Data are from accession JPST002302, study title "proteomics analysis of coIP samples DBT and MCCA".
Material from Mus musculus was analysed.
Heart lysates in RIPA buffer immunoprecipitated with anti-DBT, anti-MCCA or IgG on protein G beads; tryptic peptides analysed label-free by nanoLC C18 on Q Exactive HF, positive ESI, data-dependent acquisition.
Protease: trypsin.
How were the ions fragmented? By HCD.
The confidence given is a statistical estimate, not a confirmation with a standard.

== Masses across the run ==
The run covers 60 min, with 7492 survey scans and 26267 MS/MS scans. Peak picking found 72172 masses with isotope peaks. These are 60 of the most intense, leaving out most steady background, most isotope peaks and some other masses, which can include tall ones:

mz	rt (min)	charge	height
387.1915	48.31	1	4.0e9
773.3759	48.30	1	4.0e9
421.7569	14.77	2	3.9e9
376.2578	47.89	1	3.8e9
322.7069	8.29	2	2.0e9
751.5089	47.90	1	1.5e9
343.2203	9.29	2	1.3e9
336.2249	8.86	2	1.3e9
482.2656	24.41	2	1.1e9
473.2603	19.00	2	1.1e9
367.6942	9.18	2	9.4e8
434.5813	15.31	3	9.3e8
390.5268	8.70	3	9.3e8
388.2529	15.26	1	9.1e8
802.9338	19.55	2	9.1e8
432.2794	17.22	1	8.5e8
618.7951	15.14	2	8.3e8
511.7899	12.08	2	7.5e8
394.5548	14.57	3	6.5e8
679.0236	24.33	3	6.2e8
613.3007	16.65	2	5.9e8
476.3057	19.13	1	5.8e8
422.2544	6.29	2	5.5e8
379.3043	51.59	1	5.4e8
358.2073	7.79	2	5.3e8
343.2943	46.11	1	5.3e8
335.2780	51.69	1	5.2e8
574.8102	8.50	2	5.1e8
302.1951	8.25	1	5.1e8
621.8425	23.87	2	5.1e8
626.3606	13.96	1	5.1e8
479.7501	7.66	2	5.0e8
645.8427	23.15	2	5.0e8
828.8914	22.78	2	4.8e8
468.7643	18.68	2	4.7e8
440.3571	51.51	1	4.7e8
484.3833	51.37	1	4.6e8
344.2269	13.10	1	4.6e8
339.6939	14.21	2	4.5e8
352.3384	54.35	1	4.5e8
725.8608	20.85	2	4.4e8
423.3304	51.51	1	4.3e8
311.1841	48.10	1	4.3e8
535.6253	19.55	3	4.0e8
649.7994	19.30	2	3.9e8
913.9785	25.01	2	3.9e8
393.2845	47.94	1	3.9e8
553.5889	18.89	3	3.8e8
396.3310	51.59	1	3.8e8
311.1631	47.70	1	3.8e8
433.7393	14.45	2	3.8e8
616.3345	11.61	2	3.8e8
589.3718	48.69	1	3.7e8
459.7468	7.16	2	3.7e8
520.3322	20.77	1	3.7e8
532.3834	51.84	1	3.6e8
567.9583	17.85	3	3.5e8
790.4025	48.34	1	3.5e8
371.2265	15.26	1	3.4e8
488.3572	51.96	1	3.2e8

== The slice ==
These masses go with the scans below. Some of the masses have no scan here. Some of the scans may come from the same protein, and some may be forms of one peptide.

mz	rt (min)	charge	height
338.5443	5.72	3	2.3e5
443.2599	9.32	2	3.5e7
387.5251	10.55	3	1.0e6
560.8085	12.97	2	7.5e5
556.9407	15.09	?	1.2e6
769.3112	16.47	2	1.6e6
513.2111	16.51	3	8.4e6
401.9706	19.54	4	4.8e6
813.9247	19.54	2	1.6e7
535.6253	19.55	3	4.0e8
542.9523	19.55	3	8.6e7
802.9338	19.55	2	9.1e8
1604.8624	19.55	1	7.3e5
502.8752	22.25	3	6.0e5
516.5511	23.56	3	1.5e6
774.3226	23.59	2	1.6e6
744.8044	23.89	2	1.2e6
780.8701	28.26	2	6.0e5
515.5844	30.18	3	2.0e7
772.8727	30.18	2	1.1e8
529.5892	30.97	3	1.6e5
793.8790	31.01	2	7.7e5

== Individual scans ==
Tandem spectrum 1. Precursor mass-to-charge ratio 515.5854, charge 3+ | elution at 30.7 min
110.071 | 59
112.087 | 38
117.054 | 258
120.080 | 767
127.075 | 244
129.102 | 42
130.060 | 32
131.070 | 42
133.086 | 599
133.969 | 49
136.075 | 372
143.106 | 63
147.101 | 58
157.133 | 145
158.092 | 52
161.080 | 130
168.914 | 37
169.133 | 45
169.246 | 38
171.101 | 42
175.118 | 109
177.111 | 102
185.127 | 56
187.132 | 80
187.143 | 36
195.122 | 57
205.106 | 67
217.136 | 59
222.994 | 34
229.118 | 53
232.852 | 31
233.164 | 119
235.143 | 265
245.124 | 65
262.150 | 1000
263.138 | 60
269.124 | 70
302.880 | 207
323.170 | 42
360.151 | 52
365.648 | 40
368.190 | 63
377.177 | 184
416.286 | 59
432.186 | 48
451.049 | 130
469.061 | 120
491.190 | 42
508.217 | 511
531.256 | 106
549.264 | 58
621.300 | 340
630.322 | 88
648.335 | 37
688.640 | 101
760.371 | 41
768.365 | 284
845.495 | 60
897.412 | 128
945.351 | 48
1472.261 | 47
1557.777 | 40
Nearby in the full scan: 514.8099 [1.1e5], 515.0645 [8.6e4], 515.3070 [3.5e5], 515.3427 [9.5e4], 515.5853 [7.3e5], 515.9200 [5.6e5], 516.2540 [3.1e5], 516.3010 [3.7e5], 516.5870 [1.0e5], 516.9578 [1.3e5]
Annotation: y1 +R at 175.118, y2 +S at 262.150, y3 +D at 377.177, y4 +M at 508.217, y5 +I at 621.300, y6 +F at 768.365, y7 +E at 897.412, b2 +YV at 263.138, b6 at 549.264, b7 +V at 648.335, y1-17 at 158.092, y3-17 at 360.151, y4-17 at 491.190, b6-18 at 531.256, b7-18 at 630.322, a2 at 235.143, VE internal at 229.118, immonium R-17 at 112.087, immonium F at 120.080, immonium Y at 136.075
Call: YVGAGTVEFIMDSR - 0.99

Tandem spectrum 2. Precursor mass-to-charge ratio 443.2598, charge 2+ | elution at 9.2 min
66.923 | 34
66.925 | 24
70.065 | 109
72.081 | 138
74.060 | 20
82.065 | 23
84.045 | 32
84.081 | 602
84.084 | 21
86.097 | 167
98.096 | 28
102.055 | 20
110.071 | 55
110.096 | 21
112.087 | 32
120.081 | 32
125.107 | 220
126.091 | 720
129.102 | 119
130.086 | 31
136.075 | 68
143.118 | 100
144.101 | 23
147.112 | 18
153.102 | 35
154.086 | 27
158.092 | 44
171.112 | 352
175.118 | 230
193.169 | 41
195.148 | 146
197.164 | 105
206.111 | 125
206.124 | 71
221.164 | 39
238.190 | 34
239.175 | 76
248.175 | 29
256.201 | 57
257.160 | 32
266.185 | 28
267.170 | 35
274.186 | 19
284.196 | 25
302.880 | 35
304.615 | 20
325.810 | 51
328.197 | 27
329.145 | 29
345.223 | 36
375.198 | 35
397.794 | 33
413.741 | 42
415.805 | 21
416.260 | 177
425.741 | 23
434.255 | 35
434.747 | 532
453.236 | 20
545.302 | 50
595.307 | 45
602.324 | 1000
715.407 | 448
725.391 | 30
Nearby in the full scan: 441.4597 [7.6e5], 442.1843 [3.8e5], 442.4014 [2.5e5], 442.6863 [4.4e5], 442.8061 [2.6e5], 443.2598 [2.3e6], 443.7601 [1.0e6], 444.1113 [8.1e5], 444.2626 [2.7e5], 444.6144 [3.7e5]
Annotation: y1 +R at 175.118, y2 +V at 274.186, y3 +A at 345.223, y4 +A at 416.260, y5 +E at 545.302, y6 +G at 602.324, y7 +L at 715.407, b1 +(ac)-K at 171.112, b2 +L at 284.196, y1-17 at 158.092, y2-17 at 257.160, y3-17 at 328.197, b2-18 at 266.185, b2-17 at 267.170, b4-17 at 453.236, b6-17 at 595.307, a1 at 143.118, a2 at 256.201, p-18^2 at 434.255, p-17^2 at 434.747, GEAA internal at 329.145, immonium V at 72.081, immonium E-18 at 84.045, immonium K-17 at 84.081, immonium L/I at 86.097, immonium E at 102.055, immonium R-17 at 112.087
Call: (ac)-KLGEAAVR - 0.90

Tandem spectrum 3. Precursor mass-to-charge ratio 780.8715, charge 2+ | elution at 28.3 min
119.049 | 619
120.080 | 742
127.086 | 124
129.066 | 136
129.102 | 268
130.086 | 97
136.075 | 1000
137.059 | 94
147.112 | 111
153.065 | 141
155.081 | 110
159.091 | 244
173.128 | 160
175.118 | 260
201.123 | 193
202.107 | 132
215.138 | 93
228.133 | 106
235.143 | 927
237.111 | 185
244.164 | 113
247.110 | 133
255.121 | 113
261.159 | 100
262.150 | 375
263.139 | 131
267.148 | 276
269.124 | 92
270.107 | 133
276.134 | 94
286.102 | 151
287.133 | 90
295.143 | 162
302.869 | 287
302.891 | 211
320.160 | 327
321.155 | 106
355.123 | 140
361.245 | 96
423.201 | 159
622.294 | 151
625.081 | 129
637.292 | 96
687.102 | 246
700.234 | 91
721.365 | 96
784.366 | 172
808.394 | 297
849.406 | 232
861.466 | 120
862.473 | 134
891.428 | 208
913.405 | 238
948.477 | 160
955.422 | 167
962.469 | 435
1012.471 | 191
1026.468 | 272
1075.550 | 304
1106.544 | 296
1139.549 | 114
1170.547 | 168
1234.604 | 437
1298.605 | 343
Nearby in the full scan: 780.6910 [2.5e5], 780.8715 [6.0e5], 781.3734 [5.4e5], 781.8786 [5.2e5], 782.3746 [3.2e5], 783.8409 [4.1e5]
Relative to scan 1, the neutral mass is about 15.99 Da heavier. Shared peaks include scan 1's b2, y1 and y2. Shifted by that mass: that scan's y5 to 637.292, y6 to 784.366, y7 to 913.405.
Annotation: y1 +R at 175.118, y2 +S at 262.150, y5 +IM(ox)D at 637.292, y6 +F at 784.366, y7 +E at 913.405, y8 +V at 1012.471, y10 +GT at 1170.547, y12 +GA at 1298.605, b2 +YV at 263.139, b3 +G at 320.160, y7-64 at 849.406, y8-64 at 948.477, y10-64 at 1106.544, y12-64 at 1234.604, a2 at 235.143, VGA internal at 228.133, GAGT internal at 287.133, immonium F at 120.080, immonium Y at 136.075
Call: YVGAGTVEFIM(ox)DSR - 0.99

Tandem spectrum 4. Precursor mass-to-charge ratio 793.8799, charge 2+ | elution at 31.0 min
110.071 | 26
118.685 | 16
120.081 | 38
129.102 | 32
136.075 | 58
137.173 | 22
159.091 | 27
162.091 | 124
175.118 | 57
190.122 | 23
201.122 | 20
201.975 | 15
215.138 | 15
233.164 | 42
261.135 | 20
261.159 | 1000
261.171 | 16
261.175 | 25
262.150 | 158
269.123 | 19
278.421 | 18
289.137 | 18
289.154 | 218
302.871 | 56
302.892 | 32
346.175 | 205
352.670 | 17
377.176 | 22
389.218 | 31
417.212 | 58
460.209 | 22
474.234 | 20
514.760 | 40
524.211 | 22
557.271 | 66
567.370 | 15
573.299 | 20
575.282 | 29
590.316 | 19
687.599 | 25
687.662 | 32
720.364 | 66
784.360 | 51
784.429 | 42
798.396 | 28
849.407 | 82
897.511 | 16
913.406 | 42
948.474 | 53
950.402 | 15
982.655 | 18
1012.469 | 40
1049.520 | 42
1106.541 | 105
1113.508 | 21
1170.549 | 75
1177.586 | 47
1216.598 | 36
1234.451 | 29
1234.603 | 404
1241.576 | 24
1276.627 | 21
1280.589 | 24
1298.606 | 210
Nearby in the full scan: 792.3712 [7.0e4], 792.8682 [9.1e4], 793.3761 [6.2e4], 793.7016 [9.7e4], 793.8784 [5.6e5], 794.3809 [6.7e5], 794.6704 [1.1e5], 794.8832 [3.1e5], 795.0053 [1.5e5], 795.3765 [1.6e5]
Compared with scan 3, the neutral mass is about 26.02 Da heavier. The peaks in common include scan 3's y1, y2, y6, y7, y8, y10 and y12. Moved by the same mass: scan 3's b2 to 289.154, b3 to 346.175.
Annotation: y1 +R at 175.118, y2 +S at 262.150, y3 +D at 377.176, y4 +M(ox) at 524.211, y6 +FI at 784.360, y7 +E at 913.406, y8 +V at 1012.469, y9 +T at 1113.508, y10 +G at 1170.549, y11 +A at 1241.576, y12 +G at 1298.606, b2 +(+26)-YV at 289.154, b3 +G at 346.175, b4 +A at 417.212, b5 +G at 474.234, b6 +T at 575.282, y5-64 at 573.299, y6-64 at 720.364, y7-64 at 849.407, y8-64 at 948.474, y9-64 at 1049.520, y10-64 at 1106.541, y11-64 at 1177.586, y12-64 at 1234.603, y12-18 at 1280.589, a1 at 162.091, a2 at 261.159, a4 at 389.218, TV internal at 201.122, immonium F at 120.081, immonium Y at 136.075
Call: (+26)-YVGAGTVEFIM(ox)DSR - 0.85

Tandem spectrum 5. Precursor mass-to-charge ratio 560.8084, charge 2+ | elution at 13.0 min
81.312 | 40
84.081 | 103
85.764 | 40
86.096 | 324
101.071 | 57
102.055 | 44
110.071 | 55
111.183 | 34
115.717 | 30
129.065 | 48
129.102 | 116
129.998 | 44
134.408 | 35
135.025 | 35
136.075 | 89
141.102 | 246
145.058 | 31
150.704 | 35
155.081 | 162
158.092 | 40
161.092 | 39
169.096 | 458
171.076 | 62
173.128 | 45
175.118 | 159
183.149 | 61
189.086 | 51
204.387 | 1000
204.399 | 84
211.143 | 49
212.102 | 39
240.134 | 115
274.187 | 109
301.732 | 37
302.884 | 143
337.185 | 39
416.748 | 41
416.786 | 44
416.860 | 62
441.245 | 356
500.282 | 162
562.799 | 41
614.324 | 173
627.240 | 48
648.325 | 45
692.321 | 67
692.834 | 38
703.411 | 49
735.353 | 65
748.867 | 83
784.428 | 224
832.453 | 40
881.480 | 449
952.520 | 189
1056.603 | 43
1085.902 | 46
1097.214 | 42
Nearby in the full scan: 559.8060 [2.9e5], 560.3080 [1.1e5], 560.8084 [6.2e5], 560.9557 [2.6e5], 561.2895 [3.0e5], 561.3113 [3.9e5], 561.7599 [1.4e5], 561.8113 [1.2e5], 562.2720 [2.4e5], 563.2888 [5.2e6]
Annotation: y1 +R at 175.118, y2 +V at 274.187, y4 +PE at 500.282, y5 +N at 614.324, y7 +GI at 784.428, y8 +P at 881.480, y8^2 at 441.245, y9 +A at 952.520, b2 +AP at 169.096, b3 +A at 240.134, b4 +P at 337.185, y1-17 at 158.092, a2 at 141.102, PG internal at 155.081, NP internal at 212.102, immonium L/I at 86.096, immonium E at 102.055
Call: APAPGINPEVR - 0.99

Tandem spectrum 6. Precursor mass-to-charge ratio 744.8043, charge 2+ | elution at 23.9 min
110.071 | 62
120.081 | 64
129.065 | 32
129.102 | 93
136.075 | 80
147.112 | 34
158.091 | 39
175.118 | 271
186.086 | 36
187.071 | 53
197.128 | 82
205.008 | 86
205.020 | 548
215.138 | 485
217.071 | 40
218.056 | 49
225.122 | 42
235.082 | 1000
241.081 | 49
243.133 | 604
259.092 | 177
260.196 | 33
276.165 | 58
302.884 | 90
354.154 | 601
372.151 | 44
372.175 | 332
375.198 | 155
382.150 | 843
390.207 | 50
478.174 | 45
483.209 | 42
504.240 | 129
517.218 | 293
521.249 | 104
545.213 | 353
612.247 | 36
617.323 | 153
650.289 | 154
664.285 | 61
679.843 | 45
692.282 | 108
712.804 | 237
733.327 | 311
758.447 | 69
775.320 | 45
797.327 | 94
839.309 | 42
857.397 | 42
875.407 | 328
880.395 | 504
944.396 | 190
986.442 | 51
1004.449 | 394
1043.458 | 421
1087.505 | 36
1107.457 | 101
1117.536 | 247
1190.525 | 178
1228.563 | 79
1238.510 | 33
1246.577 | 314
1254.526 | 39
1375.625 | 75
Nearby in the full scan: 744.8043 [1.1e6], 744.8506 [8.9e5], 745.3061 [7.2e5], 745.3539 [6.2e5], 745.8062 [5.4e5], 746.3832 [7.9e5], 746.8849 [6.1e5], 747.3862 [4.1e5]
Annotation: y1 +R at 175.118, y2 +T at 276.165, y3 +N at 390.207, y4 +M at 521.249, y5 +E at 650.289, y6 +M(ox) at 797.327, y7 +F at 944.396, y8 +Y at 1107.457, y9 +F at 1254.526, b2 +HN(-nh3) at 235.082, b3 +F at 382.150, b4 +Y at 545.213, b5 +F at 692.282, b6 +M(ox) at 839.309, y1-17 at 158.091, y6-64 at 733.327, y7-64 at 880.395, y8-64 at 1043.458, y9-64 at 1190.525, b2-18 at 217.071, b2-17 at 218.056, b6-64 at 775.320, a3 at 354.154, a4 at 517.218, a5 at 664.285, p-64^2 at 712.804, immonium H at 110.071, immonium F at 120.081, immonium Y at 136.075
Call: HN(-nh3)FYFM(ox)EMNTR - 0.75

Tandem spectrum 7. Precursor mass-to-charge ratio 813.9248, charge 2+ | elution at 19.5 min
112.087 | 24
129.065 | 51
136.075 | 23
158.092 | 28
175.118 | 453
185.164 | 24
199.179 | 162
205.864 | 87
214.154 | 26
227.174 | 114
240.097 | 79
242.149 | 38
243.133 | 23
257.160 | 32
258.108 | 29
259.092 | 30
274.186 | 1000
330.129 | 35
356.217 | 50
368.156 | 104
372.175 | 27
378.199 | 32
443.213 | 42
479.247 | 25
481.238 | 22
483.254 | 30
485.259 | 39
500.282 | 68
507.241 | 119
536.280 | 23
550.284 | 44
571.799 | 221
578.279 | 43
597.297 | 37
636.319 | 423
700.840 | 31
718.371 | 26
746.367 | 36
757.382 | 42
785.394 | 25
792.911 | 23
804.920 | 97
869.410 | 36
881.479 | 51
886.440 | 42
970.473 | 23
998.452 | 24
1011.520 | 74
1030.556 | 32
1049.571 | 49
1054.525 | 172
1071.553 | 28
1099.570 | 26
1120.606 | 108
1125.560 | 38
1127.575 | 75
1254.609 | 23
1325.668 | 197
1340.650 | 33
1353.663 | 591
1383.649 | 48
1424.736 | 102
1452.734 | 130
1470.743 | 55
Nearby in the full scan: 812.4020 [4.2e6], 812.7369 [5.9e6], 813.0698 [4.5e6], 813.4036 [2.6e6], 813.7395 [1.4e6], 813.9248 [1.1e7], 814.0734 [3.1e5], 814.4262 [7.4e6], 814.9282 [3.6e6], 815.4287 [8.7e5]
Against scan 5, the neutral mass is about 506.23 Da heavier. Shared peaks include scan 5's y1, y2, y4 and y8. Shifted by that mass: scan 5's b3 to 746.367 (b7 here).
Annotation: y1 +R at 175.118, y2 +V at 274.186, y4 +PE at 500.282, y8 at 881.479, y10 +PA at 1049.571, y11 +A at 1120.606, y12^2 +E(na) at 636.319, y13^2 +E at 700.840, y14^2 +I at 757.382, b2 +II at 227.174, b3 +E at 356.217, b4 +E(na) at 507.241, b5 +A at 578.279, b7 +PA at 746.367, b11 at 1127.575, b13 +PE at 1353.663, b14 +V at 1452.734, y1-17 at 158.092, y2-17 at 257.160, y4-17 at 483.254, y5-17 at 597.297, y12-17 at 1254.609, y13-17 at 1383.649, a2 at 199.179, a4 at 479.247, a5 at 550.284, a7 at 718.371, a11 at 1099.570, a13 at 1325.668, a14 at 1424.736, p-18^2 at 804.920, IE internal at 243.133, immonium R-17 at 112.087
Call: IIEEAPAPGINPEVR with a sodium ion in place of a proton (+21.982 Da); the site is not settled - 0.90

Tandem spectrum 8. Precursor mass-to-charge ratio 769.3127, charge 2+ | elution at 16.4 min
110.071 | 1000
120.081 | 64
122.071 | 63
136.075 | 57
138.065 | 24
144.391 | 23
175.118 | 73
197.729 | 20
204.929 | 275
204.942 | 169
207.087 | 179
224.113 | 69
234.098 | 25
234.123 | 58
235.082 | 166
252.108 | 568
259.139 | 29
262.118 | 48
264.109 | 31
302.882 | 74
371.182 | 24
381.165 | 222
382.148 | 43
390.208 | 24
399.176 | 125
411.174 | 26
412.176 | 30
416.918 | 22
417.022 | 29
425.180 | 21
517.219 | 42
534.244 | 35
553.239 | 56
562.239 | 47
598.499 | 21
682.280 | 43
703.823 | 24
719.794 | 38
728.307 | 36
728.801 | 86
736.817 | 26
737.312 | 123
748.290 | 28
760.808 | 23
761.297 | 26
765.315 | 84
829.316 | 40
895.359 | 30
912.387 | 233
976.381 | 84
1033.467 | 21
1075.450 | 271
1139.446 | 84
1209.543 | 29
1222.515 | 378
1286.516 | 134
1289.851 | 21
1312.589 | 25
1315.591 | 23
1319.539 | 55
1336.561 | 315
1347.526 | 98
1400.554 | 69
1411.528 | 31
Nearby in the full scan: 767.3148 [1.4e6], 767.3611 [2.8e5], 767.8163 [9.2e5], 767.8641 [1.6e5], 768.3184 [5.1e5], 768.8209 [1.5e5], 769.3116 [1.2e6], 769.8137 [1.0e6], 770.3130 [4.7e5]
Annotation: y1 +R at 175.118, y3 +NT at 390.208, y4 +M(diox) at 553.239, y5 +E at 682.280, y6 +M(ox) at 829.316, y7 +F at 976.381, y8 +Y at 1139.446, y9 +F at 1286.516, y10 +N at 1400.554, b2 +HN at 252.108, b3 +F at 399.176, b4 +Y at 562.239, y2-17 at 259.139, y6-64 at 765.315, y7-64 at 912.387, y8-64 at 1075.450, y9-64 at 1222.515, y10-64 at 1336.561, b2-18 at 234.098, b2-17 at 235.082, b3-18 at 381.165, b3-17 at 382.148, a2 at 224.113, a3 at 371.182, a4 at 534.244, p-64^2 at 737.312, NF-28 internal at 234.123, NF internal at 262.118, NFY internal at 425.180, immonium H at 110.071, immonium F at 120.081, immonium Y at 136.075
Call: HNFYFM(ox)EM(diox)NTR - 0.90

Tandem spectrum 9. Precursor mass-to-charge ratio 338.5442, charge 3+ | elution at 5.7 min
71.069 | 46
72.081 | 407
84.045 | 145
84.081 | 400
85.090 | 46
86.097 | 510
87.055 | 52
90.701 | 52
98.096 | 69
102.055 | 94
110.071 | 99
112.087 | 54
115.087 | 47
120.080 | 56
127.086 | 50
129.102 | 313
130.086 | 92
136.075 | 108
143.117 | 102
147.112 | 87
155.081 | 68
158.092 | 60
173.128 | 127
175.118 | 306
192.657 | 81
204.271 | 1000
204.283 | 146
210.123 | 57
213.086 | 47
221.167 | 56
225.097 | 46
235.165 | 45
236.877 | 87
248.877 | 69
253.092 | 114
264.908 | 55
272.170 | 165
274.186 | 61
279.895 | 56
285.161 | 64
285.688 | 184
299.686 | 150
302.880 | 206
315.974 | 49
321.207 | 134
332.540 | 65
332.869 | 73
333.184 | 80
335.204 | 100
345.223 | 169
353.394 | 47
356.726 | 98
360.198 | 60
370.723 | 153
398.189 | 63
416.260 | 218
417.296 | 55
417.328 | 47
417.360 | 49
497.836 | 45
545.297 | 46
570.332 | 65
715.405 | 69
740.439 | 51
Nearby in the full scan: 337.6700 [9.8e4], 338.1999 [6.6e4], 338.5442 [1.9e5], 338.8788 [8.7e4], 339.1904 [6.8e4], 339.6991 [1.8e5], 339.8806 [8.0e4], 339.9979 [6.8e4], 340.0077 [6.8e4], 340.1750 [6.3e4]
Against scan 2, this peptide measures about 128.11 Da heavier. Shared peaks include that scan's y1, y2, y3, y4, y5 and y7.
Annotation: y1 +R at 175.118, y2 +V at 274.186, y3 +A at 345.223, y4 +A at 416.260, y5 +E at 545.297, y7 +LG at 715.405, b4^2 at 235.165, b5^2 +E at 299.686, b6^2 +A at 335.204, b7 +A at 740.439, b7^2 at 370.723, y1-17 at 158.092, p-18^3 at 332.540, p-17^3 at 332.869, immonium V at 72.081, immonium E-18 at 84.045, immonium K-17 at 84.081, immonium L/I at 86.097, immonium E at 102.055, immonium R-17 at 112.087
Call: R(me)KLGEAAVR - 0.55; or RK(me)LGEAAVR - 0.30
Same sequence; the site is what is uncertain.

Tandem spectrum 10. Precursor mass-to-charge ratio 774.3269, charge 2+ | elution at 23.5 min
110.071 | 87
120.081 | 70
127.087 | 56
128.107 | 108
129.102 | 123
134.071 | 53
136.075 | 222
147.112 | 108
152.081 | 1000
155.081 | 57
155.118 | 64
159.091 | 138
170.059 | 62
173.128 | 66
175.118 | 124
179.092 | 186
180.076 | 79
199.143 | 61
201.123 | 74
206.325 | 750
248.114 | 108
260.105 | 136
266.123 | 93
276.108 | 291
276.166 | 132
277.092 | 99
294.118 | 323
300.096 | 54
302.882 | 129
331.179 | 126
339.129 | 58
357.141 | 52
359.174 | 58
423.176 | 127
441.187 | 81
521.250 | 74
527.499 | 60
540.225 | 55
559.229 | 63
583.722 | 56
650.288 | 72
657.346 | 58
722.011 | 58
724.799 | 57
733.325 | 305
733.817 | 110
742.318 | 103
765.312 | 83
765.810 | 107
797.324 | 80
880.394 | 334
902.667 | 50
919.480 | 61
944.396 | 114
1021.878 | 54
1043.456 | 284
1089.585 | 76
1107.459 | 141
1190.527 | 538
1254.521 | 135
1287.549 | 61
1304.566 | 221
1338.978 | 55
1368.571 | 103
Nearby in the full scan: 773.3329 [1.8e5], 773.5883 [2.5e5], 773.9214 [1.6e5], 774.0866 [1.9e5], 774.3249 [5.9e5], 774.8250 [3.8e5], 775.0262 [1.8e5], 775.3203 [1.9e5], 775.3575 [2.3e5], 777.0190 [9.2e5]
Annotation: y1 +R at 175.118, y2 +T at 276.166, y4 +MN at 521.250, y5 +E at 650.288, y6 +M(ox) at 797.324, y7 +F at 944.396, y8 +Y at 1107.459, y9 +F at 1254.521, y10 +N at 1368.571, b1 +(ac)-H at 180.076, b2 +N at 294.118, b3 +F at 441.187, y6-64 at 733.325, y7-64 at 880.394, y8-64 at 1043.456, y9-64 at 1190.527, y10-64 at 1304.566, b2-18 at 276.108, b2-17 at 277.092, b3-18 at 423.176, a1 at 152.081, a2 at 266.123, p-64^2 at 742.318, p-18^2 at 765.312, p-17^2 at 765.810, immonium H at 110.071, immonium F at 120.081, immonium Y at 136.075
Call: (ac)-HNFYFM(ox)EMNTR - 0.85

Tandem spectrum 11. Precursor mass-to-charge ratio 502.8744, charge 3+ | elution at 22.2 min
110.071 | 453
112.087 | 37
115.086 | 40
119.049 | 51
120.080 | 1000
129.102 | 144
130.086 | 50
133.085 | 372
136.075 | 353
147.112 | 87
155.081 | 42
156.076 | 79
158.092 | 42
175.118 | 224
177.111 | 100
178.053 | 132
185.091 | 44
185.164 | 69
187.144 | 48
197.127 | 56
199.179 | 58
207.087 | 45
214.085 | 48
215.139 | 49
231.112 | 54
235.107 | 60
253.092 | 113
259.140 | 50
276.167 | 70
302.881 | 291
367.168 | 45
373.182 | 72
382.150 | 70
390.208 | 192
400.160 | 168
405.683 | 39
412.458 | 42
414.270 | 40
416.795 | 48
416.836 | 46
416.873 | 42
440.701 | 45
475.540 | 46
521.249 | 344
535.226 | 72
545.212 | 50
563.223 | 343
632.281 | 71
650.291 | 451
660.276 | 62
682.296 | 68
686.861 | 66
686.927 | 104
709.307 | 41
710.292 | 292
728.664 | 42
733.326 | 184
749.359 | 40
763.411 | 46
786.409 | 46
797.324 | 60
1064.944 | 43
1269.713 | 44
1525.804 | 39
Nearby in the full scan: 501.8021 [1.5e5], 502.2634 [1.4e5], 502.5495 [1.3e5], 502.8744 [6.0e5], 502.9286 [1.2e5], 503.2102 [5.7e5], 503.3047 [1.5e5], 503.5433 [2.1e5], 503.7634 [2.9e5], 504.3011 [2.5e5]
Compared with scan 10, the neutral mass is about 41.04 Da lighter. The peaks in common include scan 10's y1, y2, y4, y5 and y6. Shifted by that mass: that scan's b3 to 400.160.
Annotation: y1 +R at 175.118, y2 +T at 276.167, y3 +N at 390.208, y4 +M at 521.249, y5 +E at 650.291, y6 +M(ox) at 797.324, b2 +HN(deam) at 253.092, b3 +F at 400.160, b4 +Y at 563.223, b5 +F at 710.292, y1-17 at 158.092, y2-17 at 259.140, y3-17 at 373.182, y5-18 at 632.281, y6-64 at 733.326, b3-18 at 382.150, b4-18 at 545.212, a4 at 535.226, a5 at 682.296, immonium H at 110.071, immonium R-17 at 112.087, immonium F at 120.080, immonium Y at 136.075
Call: HN(deam)FYFM(ox)EMNTR - 0.98

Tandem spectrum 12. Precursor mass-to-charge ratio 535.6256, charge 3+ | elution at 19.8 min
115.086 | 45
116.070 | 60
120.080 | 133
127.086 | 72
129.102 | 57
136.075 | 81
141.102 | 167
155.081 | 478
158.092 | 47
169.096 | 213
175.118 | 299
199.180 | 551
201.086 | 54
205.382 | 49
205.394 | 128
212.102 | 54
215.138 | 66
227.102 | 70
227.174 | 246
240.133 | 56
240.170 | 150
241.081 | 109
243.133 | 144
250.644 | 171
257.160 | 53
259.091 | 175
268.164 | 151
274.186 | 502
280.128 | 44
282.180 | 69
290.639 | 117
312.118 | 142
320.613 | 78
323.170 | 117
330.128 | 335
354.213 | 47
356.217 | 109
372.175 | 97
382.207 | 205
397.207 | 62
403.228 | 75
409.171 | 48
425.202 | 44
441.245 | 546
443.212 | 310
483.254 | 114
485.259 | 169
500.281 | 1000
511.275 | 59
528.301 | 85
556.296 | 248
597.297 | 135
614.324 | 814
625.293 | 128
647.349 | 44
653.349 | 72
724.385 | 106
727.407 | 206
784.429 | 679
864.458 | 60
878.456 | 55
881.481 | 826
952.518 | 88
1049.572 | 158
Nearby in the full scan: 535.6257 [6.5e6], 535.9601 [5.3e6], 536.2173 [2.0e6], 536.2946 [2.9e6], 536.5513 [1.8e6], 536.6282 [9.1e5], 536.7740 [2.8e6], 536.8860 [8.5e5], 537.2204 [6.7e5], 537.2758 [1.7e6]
Compared with scan 7, the neutral mass is about 21.98 Da lighter. Shared peaks include that scan's b2, b3, y1, y2, y4, y8 and y10. Shifted by that mass: that scan's b4 to 485.259, b5 to 556.296, b7 to 724.385.
Annotation: y1 +R at 175.118, y2 +V at 274.186, y3 +E at 403.228, y4 +P at 500.281, y4^2 at 250.644, y5 +N at 614.324, y6 +I at 727.407, y7 +G at 784.429, y8 +P at 881.481, y8^2 at 441.245, y9 +A at 952.518, y10 +P at 1049.572, b2 +II at 227.174, b3 +E at 356.217, b4 +E at 485.259, b5 +A at 556.296, b6 +P at 653.349, b7 +A at 724.385, b9 +PG at 878.456, y1-17 at 158.092, y2-17 at 257.160, y4-17 at 483.254, y5-17 at 597.297, y8-17 at 864.458, a2 at 199.180, a5 at 528.301, PG-28 internal at 127.086, AP-28 internal at 141.102, PG internal at 155.081, AP internal at 169.096, EA internal at 201.086, NP internal at 212.102, IE-28 internal at 215.138, PE internal at 227.102, APA internal at 240.133, EE-18 internal at 241.081, IE internal at 243.133, EE internal at 259.091, PGI internal at 268.164, EEA-18 internal at 312.118, PAPG internal at 323.170, EEA internal at 330.128, IEE internal at 372.175, PGIN internal at 382.207, IEEA internal at 443.212
Call: IIEEAPAPGINPEVR - 0.99

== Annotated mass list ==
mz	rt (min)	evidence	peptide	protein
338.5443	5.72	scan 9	R(me)KLGEAAVR (site uncertain)	Mccc1
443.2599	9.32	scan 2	(ac)-KLGEAAVR	Mccc1
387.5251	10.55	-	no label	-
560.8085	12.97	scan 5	APAPGINPEVR	Mccc1
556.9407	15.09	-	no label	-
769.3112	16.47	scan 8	HNFYFM(ox)EM(diox)NTR	Mccc1
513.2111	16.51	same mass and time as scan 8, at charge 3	HNFYFM(ox)EM(diox)NTR	Mccc1
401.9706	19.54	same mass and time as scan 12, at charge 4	IIEEAPAPGINPEVR	Mccc1
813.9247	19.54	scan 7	IIEEAPAPGINPEVR with a sodium ion in place of a proton (+21.982 Da); the site is not settled	Mccc1
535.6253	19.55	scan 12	IIEEAPAPGINPEVR	Mccc1
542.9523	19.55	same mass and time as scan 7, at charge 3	IIEEAPAPGINPEVR and a sodium ion in place of a proton (+21.982 Da), position not fixed by the fragments	Mccc1
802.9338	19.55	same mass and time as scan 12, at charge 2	IIEEAPAPGINPEVR	Mccc1
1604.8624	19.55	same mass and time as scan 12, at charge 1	IIEEAPAPGINPEVR	Mccc1
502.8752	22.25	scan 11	HN(deam)FYFM(ox)EMNTR	Mccc1
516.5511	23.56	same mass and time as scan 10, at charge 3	(ac)-HNFYFM(ox)EMNTR	Mccc1
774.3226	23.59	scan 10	(ac)-HNFYFM(ox)EMNTR	Mccc1
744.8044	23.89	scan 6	HN(-nh3)FYFM(ox)EMNTR (uncertain)	Mccc1, if the peptide is right
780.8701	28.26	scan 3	YVGAGTVEFIM(ox)DSR	Mccc1
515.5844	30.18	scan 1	YVGAGTVEFIMDSR	Mccc1
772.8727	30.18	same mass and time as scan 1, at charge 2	YVGAGTVEFIMDSR	Mccc1
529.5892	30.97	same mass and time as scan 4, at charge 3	(+26)-YVGAGTVEFIM(ox)DSR	Mccc1
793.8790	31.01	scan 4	(+26)-YVGAGTVEFIM(ox)DSR	Mccc1

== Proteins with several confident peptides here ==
- Scans 1, 2, 3, 4, 5, 7, 8, 9, 10, 11 and 12: 6 peptides of Methylcrotonoyl-CoA carboxylase subunit alpha, mitochondrial (Mccc1, Q99MR8). These scans cover residues 281-304 and 311-335 of its 717 residues. Scan 6 may belong here too.